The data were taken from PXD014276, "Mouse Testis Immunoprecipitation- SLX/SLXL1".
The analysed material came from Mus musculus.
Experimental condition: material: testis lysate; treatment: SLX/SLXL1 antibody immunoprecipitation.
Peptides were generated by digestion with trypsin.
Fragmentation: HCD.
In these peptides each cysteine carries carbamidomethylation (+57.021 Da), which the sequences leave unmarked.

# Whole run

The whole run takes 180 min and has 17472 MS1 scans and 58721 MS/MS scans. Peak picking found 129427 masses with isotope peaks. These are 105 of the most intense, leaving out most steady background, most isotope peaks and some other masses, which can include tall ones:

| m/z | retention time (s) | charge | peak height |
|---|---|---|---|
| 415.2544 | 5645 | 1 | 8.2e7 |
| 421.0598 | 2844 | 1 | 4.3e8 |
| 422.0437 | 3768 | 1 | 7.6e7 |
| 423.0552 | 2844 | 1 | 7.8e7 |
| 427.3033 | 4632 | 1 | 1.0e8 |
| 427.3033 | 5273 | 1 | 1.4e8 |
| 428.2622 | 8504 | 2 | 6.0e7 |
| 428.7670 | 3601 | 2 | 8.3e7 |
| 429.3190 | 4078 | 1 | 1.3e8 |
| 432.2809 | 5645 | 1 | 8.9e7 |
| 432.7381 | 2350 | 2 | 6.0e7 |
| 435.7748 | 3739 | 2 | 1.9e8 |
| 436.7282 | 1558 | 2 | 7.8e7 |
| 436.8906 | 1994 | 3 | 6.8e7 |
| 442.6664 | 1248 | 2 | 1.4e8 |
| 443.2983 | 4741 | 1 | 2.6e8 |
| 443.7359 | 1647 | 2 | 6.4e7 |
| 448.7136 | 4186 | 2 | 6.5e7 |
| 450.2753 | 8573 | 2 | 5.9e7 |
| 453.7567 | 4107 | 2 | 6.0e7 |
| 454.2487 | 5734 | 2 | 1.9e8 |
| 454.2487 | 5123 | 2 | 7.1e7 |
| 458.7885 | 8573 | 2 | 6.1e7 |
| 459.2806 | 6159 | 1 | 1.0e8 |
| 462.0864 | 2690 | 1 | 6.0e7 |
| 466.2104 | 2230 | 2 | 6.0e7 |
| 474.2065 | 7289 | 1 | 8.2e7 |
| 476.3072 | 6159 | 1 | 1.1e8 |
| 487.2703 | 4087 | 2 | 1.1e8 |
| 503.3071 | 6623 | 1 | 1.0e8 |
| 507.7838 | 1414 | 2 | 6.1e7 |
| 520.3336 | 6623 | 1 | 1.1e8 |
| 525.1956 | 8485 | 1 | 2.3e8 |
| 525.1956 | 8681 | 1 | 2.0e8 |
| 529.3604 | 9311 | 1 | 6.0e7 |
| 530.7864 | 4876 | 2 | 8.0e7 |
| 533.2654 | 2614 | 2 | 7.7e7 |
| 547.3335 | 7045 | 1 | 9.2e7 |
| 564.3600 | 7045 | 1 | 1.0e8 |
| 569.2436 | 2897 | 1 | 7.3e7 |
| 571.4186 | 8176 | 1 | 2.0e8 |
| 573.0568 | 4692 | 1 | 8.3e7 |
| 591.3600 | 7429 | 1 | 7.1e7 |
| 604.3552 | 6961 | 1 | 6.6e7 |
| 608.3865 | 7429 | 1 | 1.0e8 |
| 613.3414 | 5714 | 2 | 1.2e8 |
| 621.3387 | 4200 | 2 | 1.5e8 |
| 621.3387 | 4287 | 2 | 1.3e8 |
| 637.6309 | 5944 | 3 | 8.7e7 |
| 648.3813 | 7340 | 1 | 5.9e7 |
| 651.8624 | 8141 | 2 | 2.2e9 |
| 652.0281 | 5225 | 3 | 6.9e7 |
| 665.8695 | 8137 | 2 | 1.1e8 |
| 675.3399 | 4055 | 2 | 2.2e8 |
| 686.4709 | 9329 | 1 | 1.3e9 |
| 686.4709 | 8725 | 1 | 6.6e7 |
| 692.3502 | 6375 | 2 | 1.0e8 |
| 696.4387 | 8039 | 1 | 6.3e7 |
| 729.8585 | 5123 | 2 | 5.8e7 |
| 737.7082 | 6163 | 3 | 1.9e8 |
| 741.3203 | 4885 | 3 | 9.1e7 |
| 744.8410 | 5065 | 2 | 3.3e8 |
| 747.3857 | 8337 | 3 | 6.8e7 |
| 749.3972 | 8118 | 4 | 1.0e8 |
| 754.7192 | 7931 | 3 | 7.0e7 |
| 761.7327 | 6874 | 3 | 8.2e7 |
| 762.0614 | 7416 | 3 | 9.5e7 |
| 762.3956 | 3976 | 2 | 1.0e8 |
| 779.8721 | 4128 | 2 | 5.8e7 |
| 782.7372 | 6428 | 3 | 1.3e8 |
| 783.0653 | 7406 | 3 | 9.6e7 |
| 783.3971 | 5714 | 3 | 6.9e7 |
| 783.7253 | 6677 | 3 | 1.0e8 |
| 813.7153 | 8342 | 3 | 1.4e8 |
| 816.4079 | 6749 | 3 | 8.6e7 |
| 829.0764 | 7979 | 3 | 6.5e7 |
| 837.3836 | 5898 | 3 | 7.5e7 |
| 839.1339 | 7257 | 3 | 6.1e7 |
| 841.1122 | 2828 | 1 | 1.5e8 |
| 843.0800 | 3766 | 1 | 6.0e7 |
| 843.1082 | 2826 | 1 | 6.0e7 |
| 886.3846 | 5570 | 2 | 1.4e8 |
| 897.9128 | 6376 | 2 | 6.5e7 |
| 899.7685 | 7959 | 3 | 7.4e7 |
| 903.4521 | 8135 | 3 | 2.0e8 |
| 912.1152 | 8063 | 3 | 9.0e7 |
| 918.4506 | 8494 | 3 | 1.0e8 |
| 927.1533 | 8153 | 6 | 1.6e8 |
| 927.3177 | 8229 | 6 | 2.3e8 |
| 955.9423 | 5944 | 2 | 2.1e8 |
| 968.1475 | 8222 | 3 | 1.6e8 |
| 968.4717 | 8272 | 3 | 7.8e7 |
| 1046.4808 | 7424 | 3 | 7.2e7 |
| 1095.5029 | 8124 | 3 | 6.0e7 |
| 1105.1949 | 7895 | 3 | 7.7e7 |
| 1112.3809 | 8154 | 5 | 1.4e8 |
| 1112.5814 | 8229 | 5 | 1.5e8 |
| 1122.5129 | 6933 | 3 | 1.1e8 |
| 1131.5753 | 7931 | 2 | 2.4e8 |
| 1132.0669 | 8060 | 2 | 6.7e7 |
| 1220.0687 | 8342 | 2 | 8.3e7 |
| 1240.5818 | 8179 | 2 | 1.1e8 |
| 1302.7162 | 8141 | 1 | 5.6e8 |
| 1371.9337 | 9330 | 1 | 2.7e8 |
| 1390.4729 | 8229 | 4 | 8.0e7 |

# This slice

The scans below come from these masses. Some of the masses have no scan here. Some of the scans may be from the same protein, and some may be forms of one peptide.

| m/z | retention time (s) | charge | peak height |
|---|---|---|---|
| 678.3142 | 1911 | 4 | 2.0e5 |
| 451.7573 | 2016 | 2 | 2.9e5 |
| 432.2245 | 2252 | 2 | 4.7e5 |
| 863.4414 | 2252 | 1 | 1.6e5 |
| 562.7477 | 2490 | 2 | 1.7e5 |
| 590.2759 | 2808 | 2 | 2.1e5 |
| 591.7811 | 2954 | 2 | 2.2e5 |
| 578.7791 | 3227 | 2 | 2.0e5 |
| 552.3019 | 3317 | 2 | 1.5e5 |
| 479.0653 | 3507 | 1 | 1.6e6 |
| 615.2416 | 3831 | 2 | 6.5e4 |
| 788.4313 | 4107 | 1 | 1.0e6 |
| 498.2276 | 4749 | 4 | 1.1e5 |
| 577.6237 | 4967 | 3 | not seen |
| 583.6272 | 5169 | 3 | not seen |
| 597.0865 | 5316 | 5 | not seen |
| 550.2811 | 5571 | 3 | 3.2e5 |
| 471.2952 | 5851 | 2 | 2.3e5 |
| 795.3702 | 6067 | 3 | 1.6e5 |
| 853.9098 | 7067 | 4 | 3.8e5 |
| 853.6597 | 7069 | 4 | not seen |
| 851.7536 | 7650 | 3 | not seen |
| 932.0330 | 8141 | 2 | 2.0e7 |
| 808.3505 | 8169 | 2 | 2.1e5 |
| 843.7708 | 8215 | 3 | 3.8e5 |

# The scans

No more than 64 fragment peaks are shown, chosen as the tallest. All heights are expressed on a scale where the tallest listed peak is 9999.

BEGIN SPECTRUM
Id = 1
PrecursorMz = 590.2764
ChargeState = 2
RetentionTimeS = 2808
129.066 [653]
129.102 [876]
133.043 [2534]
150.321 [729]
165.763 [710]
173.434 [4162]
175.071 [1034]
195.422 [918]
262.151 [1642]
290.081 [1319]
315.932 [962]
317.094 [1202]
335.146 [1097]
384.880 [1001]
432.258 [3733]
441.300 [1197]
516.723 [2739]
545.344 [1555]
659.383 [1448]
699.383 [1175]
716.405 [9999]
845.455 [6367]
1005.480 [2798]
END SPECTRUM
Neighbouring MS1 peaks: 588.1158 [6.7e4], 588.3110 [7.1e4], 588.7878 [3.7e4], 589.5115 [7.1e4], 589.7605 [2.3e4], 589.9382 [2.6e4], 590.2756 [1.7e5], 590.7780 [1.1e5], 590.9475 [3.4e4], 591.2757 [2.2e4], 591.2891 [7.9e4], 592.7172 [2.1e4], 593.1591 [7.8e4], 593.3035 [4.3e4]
Fragment annotation: 262.151 (y2 +SR); 432.258 (y4 +GI); 545.344 (y5 +L); 659.383 (y6 +N); 716.405 (y7 +G); 845.455 (y8 +E); 1005.480 (y9 +C); 175.071 (b2 +SS); 699.383 (y7-NH3); 317.094 (b3-H2O); 290.081 (internal CE); 133.043 (imm C(cam))
Suggested sequence: SSCEGNLGISR - 99%
Source protein: PAS domain-containing serine/threonine-protein kinase (Pask, Q8CEE6)

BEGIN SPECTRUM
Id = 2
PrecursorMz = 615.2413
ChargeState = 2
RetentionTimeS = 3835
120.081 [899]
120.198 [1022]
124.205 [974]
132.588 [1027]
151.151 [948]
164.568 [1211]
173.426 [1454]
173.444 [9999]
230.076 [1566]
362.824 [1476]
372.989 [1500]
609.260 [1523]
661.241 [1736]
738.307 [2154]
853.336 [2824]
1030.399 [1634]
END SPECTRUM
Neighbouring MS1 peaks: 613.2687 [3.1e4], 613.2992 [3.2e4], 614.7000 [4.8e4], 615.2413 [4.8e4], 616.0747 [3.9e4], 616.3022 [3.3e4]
Fragment annotation: 609.260 (y5); 738.307 (y6 +E); 853.336 (y7 +D); 230.076 (b2 +DN); 120.081 (imm F)
Suggested sequence: DNFDEMDTSR - 90%
Source protein: Tubulin gamma-1 chain (Tubg1, P83887)

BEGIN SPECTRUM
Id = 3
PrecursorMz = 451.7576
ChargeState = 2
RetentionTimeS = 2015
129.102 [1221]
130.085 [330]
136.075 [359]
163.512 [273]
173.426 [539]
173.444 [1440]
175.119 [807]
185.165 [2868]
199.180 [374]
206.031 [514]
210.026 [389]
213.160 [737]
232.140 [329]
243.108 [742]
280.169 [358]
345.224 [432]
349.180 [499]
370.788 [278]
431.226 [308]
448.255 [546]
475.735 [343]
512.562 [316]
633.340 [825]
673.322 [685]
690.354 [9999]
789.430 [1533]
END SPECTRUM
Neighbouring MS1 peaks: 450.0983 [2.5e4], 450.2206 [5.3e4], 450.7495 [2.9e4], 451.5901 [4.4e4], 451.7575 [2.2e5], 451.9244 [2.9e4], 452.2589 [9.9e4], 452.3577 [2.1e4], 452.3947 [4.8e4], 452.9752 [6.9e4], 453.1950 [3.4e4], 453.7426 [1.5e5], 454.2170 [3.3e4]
Fragment annotation: 175.119 (y1 +R); 349.180 (y3 +SS); 448.255 (y4 +V); 633.340 (y6 +GQ); 690.354 (y7 +G); 789.430 (y8 +V); 213.160 (b2 +LV); 431.226 (y4-NH3); 673.322 (y7-NH3); 185.165 (a2); 243.108 (internal GGQ)
Suggested sequence: LVGGQVSSR - 99%
Source protein: PAS domain-containing serine/threonine-protein kinase (Pask, Q8CEE6)

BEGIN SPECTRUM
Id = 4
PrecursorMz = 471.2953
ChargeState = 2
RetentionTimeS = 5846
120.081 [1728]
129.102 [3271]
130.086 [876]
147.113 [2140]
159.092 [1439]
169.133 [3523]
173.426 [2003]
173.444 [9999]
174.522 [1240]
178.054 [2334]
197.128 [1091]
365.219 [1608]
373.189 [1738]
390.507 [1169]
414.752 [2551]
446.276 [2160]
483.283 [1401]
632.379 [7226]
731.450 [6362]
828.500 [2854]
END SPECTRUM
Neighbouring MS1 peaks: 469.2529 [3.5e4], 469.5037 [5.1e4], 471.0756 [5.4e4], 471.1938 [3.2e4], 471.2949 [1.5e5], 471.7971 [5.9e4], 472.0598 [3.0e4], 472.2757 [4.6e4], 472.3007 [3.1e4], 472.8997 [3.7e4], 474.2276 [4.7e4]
Fragment annotation: 147.113 (y1 +K); 446.276 (y3 +WI); 632.379 (y5 +SV); 731.450 (y6 +V); 828.500 (y7 +P); 414.752 (y7++); 129.102 (y1-H2O); 130.086 (y1-NH3); 169.133 (internal PV-CO); 197.128 (internal PV); 373.189 (internal SVW); 159.092 (imm W)
Suggested sequence: IPVSVWIK - 99%
Source protein: PAS domain-containing serine/threonine-protein kinase (Pask, Q8CEE6)

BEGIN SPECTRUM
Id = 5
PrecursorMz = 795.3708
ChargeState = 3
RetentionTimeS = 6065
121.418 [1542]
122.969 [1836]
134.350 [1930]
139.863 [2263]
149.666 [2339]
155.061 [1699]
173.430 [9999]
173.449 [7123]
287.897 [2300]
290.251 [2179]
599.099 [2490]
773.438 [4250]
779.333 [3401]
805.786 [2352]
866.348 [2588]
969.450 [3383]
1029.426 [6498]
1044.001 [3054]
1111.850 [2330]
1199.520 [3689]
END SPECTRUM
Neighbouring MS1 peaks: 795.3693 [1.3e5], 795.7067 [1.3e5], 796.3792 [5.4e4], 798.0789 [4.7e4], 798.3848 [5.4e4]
Fragment annotation: 779.333 (y6); 866.348 (y7 +S); 1029.426 (y8 +Y); 1199.520 (y10 +GI)
Suggested sequence: GATSLQQEIQEGIYSGSCYHR - 60%; or anything else - 40%
Source protein: PAS domain-containing serine/threonine-protein kinase (Pask, Q8CEE6), if the peptide is right

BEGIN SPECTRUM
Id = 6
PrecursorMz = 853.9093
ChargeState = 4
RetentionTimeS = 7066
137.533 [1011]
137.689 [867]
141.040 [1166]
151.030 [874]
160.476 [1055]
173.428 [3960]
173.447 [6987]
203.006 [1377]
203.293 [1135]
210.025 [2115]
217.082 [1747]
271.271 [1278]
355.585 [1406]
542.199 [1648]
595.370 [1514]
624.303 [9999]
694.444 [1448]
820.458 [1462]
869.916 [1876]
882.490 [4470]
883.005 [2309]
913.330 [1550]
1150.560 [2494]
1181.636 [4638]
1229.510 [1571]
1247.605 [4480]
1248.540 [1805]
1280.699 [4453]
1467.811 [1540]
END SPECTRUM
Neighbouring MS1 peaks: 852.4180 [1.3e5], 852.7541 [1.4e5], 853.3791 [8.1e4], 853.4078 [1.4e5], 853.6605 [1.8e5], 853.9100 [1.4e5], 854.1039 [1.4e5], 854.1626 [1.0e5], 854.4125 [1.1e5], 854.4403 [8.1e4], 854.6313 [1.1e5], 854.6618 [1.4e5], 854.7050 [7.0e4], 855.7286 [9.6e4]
Fragment annotation: 595.370 (y5); 694.444 (y6 +V); 1181.636 (y11); 1280.699 (y12 +V); 882.490 (y17++); 913.330 (b8-H2O)
Suggested sequence: TPSHCSCTTSELSEAPSLSVVGSDLDVGILHR with an M+1 precursor - 60%; or anything else - 40%
Source protein: PAS domain-containing serine/threonine-protein kinase (Pask, Q8CEE6), if the peptide is right

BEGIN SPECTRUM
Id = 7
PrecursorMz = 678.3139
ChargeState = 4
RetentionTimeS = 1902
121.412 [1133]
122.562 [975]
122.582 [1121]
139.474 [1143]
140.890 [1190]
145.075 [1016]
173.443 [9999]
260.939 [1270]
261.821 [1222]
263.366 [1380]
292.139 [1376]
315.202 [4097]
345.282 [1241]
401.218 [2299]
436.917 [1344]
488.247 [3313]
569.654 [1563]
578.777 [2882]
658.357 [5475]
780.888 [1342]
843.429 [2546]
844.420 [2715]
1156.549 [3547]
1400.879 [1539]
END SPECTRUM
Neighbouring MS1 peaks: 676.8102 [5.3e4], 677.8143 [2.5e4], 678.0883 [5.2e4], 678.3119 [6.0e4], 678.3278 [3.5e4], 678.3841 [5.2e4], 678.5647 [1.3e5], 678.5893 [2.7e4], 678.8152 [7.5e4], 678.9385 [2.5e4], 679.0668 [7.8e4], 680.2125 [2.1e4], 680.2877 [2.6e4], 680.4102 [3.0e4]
Fragment annotation: 401.218 (y3 +PER); 488.247 (y4 +S); 658.357 (y6 +GL); 843.429 (y8 +GQ); 1156.549 (y11 +QGQ); 578.777 (y11++); 292.139 (b3 +GPH)
Suggested sequence: GPHQGPGQDHEREEQGQGQGLSPER - 90%
Source protein: Protamine-2 (Prm2, P07978)

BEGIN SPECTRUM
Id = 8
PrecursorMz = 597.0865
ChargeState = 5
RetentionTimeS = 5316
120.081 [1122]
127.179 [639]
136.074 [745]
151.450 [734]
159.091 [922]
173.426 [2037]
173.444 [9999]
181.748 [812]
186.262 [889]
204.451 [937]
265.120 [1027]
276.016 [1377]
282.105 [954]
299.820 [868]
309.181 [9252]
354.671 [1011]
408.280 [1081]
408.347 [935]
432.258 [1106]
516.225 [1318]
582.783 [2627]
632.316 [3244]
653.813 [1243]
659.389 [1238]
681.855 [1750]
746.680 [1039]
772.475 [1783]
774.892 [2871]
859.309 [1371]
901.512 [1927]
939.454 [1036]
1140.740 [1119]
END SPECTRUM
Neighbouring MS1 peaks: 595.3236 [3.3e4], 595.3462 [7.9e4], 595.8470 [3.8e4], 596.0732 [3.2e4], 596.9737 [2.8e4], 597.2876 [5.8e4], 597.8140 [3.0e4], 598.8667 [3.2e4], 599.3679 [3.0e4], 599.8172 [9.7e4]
Fragment annotation: no ion series assigned
Suggested sequence: unknown

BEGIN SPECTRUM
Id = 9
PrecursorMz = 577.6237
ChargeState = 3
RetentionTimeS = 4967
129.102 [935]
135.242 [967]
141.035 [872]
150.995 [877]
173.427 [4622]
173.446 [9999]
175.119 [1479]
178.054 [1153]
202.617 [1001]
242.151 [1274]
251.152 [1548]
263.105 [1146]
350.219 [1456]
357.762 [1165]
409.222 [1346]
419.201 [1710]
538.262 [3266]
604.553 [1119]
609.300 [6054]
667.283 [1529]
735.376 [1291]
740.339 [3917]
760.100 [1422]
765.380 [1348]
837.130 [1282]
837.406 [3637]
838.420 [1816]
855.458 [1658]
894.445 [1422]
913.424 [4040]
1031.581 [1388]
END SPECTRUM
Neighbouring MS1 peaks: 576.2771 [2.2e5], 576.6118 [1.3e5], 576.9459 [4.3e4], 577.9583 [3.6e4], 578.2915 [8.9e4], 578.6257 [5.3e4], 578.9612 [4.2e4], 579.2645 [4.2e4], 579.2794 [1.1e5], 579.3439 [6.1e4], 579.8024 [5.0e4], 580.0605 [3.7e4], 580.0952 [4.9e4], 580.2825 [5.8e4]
Fragment annotation: 175.119 (y1 +R); 409.222 (y3 +FS); 538.262 (y4 +E); 609.300 (y5 +A); 740.339 (y6 +M); 419.201 (y7++ +P); 251.152 (b2 +LH); 350.219 (b3 +V)
Suggested sequence: LHVVTEGTGPMAEFSR - 99%
Source protein: BTB/POZ domain-containing protein KCTD19 (Kctd19, Q562E2)

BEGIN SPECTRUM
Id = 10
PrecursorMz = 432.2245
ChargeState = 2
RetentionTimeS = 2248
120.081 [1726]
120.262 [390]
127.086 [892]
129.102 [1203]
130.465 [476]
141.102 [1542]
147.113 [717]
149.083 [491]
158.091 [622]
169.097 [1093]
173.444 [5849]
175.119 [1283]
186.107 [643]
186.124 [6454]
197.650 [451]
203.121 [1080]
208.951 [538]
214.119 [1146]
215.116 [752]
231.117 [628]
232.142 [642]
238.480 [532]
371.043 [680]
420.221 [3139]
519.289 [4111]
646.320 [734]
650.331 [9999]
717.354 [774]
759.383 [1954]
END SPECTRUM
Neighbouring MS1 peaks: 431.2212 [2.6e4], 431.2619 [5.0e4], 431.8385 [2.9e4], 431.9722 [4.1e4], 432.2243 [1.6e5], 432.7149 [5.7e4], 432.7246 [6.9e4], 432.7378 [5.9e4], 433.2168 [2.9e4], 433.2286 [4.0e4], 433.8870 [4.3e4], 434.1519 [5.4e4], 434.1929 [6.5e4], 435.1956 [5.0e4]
Fragment annotation: 175.119 (y1 +R); 232.142 (y2 +G); 420.221 (y4 +ST); 519.289 (y5 +V); 650.331 (y6 +M); 214.119 (b2 +NV); 158.091 (y1-NH3); 215.116 (y2-NH3); 186.124 (a2); 203.121 (internal VM-CO); 231.117 (internal VM)
Suggested sequence: NVMVSTGR - 99%
Source protein: Tubulin gamma-1 chain (Tubg1, P83887) (or a close relative)

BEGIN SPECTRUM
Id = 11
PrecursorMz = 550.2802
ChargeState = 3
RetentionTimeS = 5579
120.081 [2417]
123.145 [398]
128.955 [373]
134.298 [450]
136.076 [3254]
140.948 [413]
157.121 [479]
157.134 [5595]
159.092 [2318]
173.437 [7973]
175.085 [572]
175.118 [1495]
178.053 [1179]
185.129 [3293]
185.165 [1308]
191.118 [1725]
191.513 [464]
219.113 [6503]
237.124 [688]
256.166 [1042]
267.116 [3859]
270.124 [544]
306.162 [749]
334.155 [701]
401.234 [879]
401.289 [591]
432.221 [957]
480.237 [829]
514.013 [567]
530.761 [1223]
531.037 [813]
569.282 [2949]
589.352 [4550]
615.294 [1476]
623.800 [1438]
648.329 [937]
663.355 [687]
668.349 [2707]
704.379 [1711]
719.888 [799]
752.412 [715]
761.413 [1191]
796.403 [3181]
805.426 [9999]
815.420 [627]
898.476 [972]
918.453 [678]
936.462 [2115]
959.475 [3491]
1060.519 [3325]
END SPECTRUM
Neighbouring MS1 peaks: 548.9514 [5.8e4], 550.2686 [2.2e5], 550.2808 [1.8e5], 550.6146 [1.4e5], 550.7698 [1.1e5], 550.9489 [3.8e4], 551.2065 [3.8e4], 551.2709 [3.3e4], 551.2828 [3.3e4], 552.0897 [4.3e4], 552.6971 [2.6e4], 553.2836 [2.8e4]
Fragment annotation: 175.118 (y1 +R); 432.221 (y3 +QE); 569.282 (y4 +H); 668.349 (y5 +V); 796.403 (y6 +Q); 959.475 (y7 +Y); 480.237 (y7++); 1060.519 (y8 +T); 530.761 (y8++); 623.800 (y9++ +W); 185.129 (b2 +AL); 256.166 (b3 +A); 615.294 (y9-NH3++); 157.134 (a2); 191.118 (internal AF-CO); 219.113 (internal AF); 306.162 (internal FW-CO); 334.155 (internal FW); 120.081 (imm F); 136.076 (imm Y); 159.092 (imm W)
Suggested sequence: ALAFWTYQVHQER - 99%
Source protein: E3 ubiquitin-protein ligase CCNB1IP1 (Ccnb1ip1, D3Z3K2)

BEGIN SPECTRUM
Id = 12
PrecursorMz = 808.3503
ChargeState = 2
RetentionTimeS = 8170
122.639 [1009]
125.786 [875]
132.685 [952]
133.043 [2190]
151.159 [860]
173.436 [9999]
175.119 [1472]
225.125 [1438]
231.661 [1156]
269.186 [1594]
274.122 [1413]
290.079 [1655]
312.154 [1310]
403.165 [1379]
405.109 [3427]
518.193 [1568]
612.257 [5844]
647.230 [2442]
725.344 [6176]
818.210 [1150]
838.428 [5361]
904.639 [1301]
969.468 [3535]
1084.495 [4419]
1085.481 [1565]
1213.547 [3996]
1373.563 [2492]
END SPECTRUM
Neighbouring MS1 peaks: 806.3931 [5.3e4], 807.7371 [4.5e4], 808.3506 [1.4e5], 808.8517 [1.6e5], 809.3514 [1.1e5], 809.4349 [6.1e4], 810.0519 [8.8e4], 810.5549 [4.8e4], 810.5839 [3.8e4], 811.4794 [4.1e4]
Fragment annotation: 175.119 (y1 +R); 612.257 (y4 +CNY); 725.344 (y5 +L); 838.428 (y6 +L); 969.468 (y7 +M); 1084.495 (y8 +D); 1213.547 (y9 +E); 1373.563 (y10 +C); 403.165 (b3 +(ac)-SLC); 647.230 (b5 +ED); 225.125 (b2-H2O); 274.122 (internal LC); 290.079 (internal CE); 405.109 (internal CED); 518.193 (internal LCED); 133.043 (imm C(cam))
Suggested sequence: (ac)-SLCEDMLLCNYR - 99%
Source protein: E3 ubiquitin-protein ligase CCNB1IP1 (Ccnb1ip1, D3Z3K2)

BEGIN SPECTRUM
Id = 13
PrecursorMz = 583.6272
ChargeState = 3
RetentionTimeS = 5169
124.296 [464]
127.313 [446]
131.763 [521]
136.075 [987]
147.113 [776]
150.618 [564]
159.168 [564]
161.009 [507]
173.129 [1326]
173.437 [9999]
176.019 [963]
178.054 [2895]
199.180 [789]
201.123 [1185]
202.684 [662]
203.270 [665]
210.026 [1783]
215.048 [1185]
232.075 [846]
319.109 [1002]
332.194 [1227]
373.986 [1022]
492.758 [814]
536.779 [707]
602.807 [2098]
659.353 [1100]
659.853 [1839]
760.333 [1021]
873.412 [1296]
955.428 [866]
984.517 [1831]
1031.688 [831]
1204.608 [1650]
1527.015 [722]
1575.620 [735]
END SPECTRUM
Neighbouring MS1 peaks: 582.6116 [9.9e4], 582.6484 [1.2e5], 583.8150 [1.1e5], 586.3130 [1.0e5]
Fragment annotation: 147.113 (y1 +K); 332.194 (y3 +GQ); 984.517 (y9); 492.758 (y9++); 1204.608 (y11 +GY); 602.807 (y11++); 659.353 (y12++ +L); 232.075 (b2 +AC); 319.109 (b3 +S); 136.075 (imm Y)
Suggested sequence: ACSLLGYSSHDLIGQK - 90%
Source protein: PAS domain-containing serine/threonine-protein kinase (Pask, Q8CEE6)

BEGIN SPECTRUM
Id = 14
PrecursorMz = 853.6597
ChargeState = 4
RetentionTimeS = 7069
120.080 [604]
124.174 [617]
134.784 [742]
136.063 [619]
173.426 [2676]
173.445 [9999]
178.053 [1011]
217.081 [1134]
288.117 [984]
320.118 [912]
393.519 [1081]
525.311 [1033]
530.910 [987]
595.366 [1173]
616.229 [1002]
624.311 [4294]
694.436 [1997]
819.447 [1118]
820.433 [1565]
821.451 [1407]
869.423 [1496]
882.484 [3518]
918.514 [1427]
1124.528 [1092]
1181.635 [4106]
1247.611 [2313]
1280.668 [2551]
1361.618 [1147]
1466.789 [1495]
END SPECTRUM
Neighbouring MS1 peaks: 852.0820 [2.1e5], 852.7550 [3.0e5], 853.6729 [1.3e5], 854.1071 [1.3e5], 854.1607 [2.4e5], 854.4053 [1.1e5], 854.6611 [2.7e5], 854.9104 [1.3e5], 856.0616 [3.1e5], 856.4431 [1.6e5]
Fragment annotation: 595.366 (y5); 694.436 (y6 +V); 1181.635 (y11); 1466.789 (y14 +SVV); 882.484 (y17++ +PSL); 288.117 (internal SEA)
Suggested sequence: TPSHCSCTTSELSEAPSLSVVGSDLDVGILHR - 60%; or anything else - 40%
Source protein: PAS domain-containing serine/threonine-protein kinase (Pask, Q8CEE6), if the peptide is right

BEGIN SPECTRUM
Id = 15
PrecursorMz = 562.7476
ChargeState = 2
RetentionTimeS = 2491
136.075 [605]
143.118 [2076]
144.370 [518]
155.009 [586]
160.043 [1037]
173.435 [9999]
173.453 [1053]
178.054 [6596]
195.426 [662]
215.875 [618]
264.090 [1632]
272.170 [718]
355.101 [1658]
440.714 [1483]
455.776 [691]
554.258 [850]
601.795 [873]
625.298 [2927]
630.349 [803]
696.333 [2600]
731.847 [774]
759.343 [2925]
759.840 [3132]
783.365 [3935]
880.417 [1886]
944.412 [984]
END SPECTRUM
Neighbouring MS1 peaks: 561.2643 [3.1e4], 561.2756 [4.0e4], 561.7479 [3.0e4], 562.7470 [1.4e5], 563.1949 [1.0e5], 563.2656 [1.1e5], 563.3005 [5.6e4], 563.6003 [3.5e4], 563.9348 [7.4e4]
Fragment annotation: 554.258 (y4); 625.298 (y5 +A); 696.333 (y6 +A); 783.365 (y7 +S); 880.417 (y8 +P); 440.714 (y8++); 136.075 (imm Y)
Suggested sequence: EDPSAAESYR - 99%
Source protein: PAS domain-containing serine/threonine-protein kinase (Pask, Q8CEE6)

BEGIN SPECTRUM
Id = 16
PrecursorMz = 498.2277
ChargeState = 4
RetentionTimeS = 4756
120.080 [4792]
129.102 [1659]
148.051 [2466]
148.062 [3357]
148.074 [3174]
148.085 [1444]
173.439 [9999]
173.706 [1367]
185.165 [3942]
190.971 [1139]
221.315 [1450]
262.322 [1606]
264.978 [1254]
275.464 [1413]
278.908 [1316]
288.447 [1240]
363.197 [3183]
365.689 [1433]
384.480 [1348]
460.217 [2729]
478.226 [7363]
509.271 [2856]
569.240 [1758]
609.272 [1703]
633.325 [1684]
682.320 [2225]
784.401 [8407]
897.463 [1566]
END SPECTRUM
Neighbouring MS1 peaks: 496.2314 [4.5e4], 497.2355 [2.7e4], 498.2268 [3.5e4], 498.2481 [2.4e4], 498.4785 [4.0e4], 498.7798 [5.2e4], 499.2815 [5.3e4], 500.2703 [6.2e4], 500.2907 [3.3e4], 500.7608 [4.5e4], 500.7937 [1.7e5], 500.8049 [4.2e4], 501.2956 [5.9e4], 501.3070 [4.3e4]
Fragment annotation: 363.197 (y3 +TSR); 478.226 (y4 +D); 609.272 (y5 +M); 633.325 (b5); 460.217 (y4-H2O); 682.320 (b11-H2O++); 120.080 (imm F)
Suggested sequence: KEDIFKDNFDEMDTSR - 90%
Source protein: Tubulin gamma-1 chain (Tubg1, P83887)

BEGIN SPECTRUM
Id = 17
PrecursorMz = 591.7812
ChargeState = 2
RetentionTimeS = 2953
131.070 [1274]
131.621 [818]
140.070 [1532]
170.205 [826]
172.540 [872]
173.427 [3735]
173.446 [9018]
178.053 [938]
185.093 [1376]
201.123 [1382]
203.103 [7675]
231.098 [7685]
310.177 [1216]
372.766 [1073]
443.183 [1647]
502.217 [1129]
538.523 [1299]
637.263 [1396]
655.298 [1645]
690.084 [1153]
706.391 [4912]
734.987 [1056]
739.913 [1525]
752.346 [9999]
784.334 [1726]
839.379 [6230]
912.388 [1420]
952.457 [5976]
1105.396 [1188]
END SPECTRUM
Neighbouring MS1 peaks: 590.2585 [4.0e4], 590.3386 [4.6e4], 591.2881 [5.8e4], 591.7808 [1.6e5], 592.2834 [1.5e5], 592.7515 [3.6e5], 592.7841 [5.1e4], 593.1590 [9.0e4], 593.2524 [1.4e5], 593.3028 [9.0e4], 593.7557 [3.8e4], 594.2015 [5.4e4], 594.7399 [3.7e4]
Fragment annotation: 310.177 (y2 +YK); 655.298 (y5 +SEE); 752.346 (y6 +P); 839.379 (y7 +S); 952.457 (y8 +L); 231.098 (b2 +TE); 203.103 (a2); 185.093 (internal SP); 201.123 (internal LS)
Suggested sequence: TELSPSEEYK - 99%
Source protein: E3 ubiquitin-protein ligase CCNB1IP1 (Ccnb1ip1, D3Z3K2)

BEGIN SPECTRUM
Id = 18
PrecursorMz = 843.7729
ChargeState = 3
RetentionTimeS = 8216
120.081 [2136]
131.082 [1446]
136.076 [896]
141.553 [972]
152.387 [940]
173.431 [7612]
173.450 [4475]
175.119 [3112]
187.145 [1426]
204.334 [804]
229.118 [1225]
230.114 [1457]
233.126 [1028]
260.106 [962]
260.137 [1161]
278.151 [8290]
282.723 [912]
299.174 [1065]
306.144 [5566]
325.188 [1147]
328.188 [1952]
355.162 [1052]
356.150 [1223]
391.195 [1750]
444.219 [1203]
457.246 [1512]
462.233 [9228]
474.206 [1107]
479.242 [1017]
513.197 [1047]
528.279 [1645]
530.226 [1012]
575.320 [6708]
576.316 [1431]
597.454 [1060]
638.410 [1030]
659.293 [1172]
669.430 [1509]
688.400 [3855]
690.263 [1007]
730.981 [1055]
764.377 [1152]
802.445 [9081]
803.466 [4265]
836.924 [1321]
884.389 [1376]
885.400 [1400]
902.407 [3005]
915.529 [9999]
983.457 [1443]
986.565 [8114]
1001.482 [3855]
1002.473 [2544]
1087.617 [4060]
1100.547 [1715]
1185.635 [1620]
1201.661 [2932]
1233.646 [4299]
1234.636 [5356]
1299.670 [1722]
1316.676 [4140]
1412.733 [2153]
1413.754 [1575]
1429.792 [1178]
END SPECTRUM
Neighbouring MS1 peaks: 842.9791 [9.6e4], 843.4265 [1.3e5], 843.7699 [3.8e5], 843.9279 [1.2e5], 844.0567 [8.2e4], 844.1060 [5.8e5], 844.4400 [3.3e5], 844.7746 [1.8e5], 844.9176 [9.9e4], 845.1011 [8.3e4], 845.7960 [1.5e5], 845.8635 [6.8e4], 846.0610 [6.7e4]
Fragment annotation: 175.119 (y1 +R); 391.195 (y3 +TD); 462.233 (y4 +A); 575.320 (y5 +I); 688.400 (y6 +L); 802.445 (y7 +N); 915.529 (y8 +L); 986.565 (y9 +A); 1087.617 (y10 +T); 1201.661 (y11 +N); 1316.676 (y12 +D); 457.246 (b4); 528.279 (b5 +A); 902.407 (b8 +DCV); 1001.482 (b9 +V); 1100.547 (b10 +V); 444.219 (y4-H2O); 1299.670 (y12-NH3); 1412.733 (y13-NH3); 325.188 (b3-H2O); 884.389 (b8-H2O); 983.457 (b9-H2O); 187.145 (a2); 229.118 (internal LD); 230.114 (internal TQ); 260.106 (internal CV); 299.174 (internal ALN); 328.188 (internal VLD); 474.206 (internal DCVV); 885.400 (b8-H2O isotope)
Suggested sequence: LTQNADCVVVLDNTALNLIATDR - 99%
Source protein: Tubulin gamma-1 chain (Tubg1, P83887)

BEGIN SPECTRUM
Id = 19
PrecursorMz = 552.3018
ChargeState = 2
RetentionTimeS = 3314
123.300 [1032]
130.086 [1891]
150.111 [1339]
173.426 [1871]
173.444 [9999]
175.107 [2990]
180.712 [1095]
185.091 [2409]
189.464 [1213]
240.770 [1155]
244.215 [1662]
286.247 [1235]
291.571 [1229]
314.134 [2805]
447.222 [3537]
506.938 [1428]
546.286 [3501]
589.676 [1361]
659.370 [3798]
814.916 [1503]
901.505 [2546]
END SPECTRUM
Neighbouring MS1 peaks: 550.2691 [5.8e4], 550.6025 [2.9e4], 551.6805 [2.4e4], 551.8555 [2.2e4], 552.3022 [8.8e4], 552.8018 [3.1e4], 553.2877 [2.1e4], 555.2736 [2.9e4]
Fragment annotation: 447.222 (y4); 546.286 (y5 +V); 659.370 (y6 +L); 901.505 (y8 +EI); 130.086 (y1-NH3); 185.091 (b2-H2O); 314.134 (b3-H2O); 175.107 (a2)
Suggested sequence: TTEILVANDK - 90%
Source protein: PAS domain-containing serine/threonine-protein kinase (Pask, Q8CEE6)

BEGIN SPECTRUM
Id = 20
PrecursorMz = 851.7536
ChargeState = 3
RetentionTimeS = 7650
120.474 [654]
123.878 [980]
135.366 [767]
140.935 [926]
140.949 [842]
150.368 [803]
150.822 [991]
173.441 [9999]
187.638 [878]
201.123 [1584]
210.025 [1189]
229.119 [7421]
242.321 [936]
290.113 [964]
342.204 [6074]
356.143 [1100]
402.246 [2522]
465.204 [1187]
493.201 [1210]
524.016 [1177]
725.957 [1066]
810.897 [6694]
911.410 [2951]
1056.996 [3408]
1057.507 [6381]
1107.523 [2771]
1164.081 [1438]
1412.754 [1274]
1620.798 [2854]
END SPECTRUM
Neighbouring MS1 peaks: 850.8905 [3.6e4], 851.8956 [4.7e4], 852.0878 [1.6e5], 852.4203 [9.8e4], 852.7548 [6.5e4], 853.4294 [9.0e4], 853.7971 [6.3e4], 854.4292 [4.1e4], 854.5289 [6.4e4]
Fragment annotation: 402.246 (y4); 911.410 (y8); 1107.523 (y10 +PV); 1620.798 (y15); 810.897 (y15++); 1056.996 (y19++); 229.119 (b2 +VE); 342.204 (b3 +L); 201.123 (a2); 356.143 (internal PEE); 493.201 (internal PEEH); 1057.507 (y19++ isotope)
Suggested sequence: VELVPEEHPPFTAPVSFCDLGGR - 90%
Source protein: PAS domain-containing serine/threonine-protein kinase (Pask, Q8CEE6)

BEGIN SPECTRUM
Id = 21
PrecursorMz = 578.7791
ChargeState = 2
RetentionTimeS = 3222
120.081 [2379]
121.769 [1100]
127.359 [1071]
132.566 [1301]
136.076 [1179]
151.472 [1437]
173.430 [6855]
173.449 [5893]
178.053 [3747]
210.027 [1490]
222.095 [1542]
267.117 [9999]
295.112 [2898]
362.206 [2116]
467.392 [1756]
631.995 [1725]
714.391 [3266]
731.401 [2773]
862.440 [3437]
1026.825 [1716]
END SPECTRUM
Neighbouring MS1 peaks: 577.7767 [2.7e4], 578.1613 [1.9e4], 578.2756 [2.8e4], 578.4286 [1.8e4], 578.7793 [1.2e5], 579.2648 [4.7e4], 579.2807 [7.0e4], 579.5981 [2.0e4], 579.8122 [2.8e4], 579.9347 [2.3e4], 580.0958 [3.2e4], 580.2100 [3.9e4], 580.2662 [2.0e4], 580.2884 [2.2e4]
Fragment annotation: 362.206 (y3 +QSK); 731.401 (y6 +QQI); 862.440 (y7 +M); 295.112 (b2 +MY); 714.391 (y6-NH3); 267.117 (a2); 136.076 (imm Y)
Suggested sequence: MYMQQIQSK - 90%
Source protein: E3 ubiquitin-protein ligase CCNB1IP1 (Ccnb1ip1, D3Z3K2)

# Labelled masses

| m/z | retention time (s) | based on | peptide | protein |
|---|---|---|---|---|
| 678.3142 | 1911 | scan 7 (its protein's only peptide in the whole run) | GPHQGPGQDHEREEQGQGQGLSPER | Prm2 (rests on one peptide) |
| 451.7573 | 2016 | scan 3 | LVGGQVSSR | Pask |
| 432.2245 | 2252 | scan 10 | NVMVSTGR | Tubg1 (or a close relative) |
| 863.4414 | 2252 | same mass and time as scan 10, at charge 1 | NVMVSTGR | Tubg1 (or a close relative) |
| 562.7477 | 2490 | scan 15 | EDPSAAESYR | Pask |
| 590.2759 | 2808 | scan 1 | SSCEGNLGISR | Pask |
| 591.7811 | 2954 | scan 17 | TELSPSEEYK | Ccnb1ip1 |
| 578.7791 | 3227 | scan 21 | MYMQQIQSK | Ccnb1ip1 |
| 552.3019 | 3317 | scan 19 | TTEILVANDK | Pask |
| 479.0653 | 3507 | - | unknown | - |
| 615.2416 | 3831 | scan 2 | DNFDEMDTSR | Tubg1 |
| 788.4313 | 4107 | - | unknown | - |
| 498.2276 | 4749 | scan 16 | KEDIFKDNFDEMDTSR | Tubg1 |
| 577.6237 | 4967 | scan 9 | LHVVTEGTGPMAEFSR | Kctd19 |
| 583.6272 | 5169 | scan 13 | ACSLLGYSSHDLIGQK | Pask |
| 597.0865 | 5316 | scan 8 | unknown | - |
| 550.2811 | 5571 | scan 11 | ALAFWTYQVHQER | Ccnb1ip1 |
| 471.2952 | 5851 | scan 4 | IPVSVWIK | Pask |
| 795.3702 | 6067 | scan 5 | GATSLQQEIQEGIYSGSCYHR (uncertain) | Pask, if the peptide is right |
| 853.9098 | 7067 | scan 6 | TPSHCSCTTSELSEAPSLSVVGSDLDVGILHR with an M+1 precursor (uncertain) | Pask, if the peptide is right |
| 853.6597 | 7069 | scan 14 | TPSHCSCTTSELSEAPSLSVVGSDLDVGILHR (uncertain) | Pask, if the peptide is right |
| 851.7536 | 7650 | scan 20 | VELVPEEHPPFTAPVSFCDLGGR | Pask |
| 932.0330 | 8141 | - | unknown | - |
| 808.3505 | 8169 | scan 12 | (ac)-SLCEDMLLCNYR | Ccnb1ip1 |
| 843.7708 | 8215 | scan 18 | LTQNADCVVVLDNTALNLIATDR | Tubg1 |

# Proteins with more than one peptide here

- Scans 1, 3, 4, 13, 15, 19 and 20: 7 peptides of PAS domain-containing serine/threonine-protein kinase (Pask, Q8CEE6). These scans cover residues 139-164, 209-216, 455-463, 584-593 and 732-765 of its 1383 residues. Scans 5, 6 and 14 may belong here too.
- Scans 2, 10, 16 and 18: 4 peptides of Tubulin gamma-1 chain (Tubg1, P83887). These scans cover residues 195-217, 302-309 and 410-425 of its 451 residues. 1 of the peptides could also come from a close relative.
- Scans 11, 12, 17 and 21: 4 peptides of E3 ubiquitin-protein ligase CCNB1IP1 (Ccnb1ip1, D3Z3K2). These scans cover residues 2-13, 64-73, 92-104 and 124-132 of its 276 residues.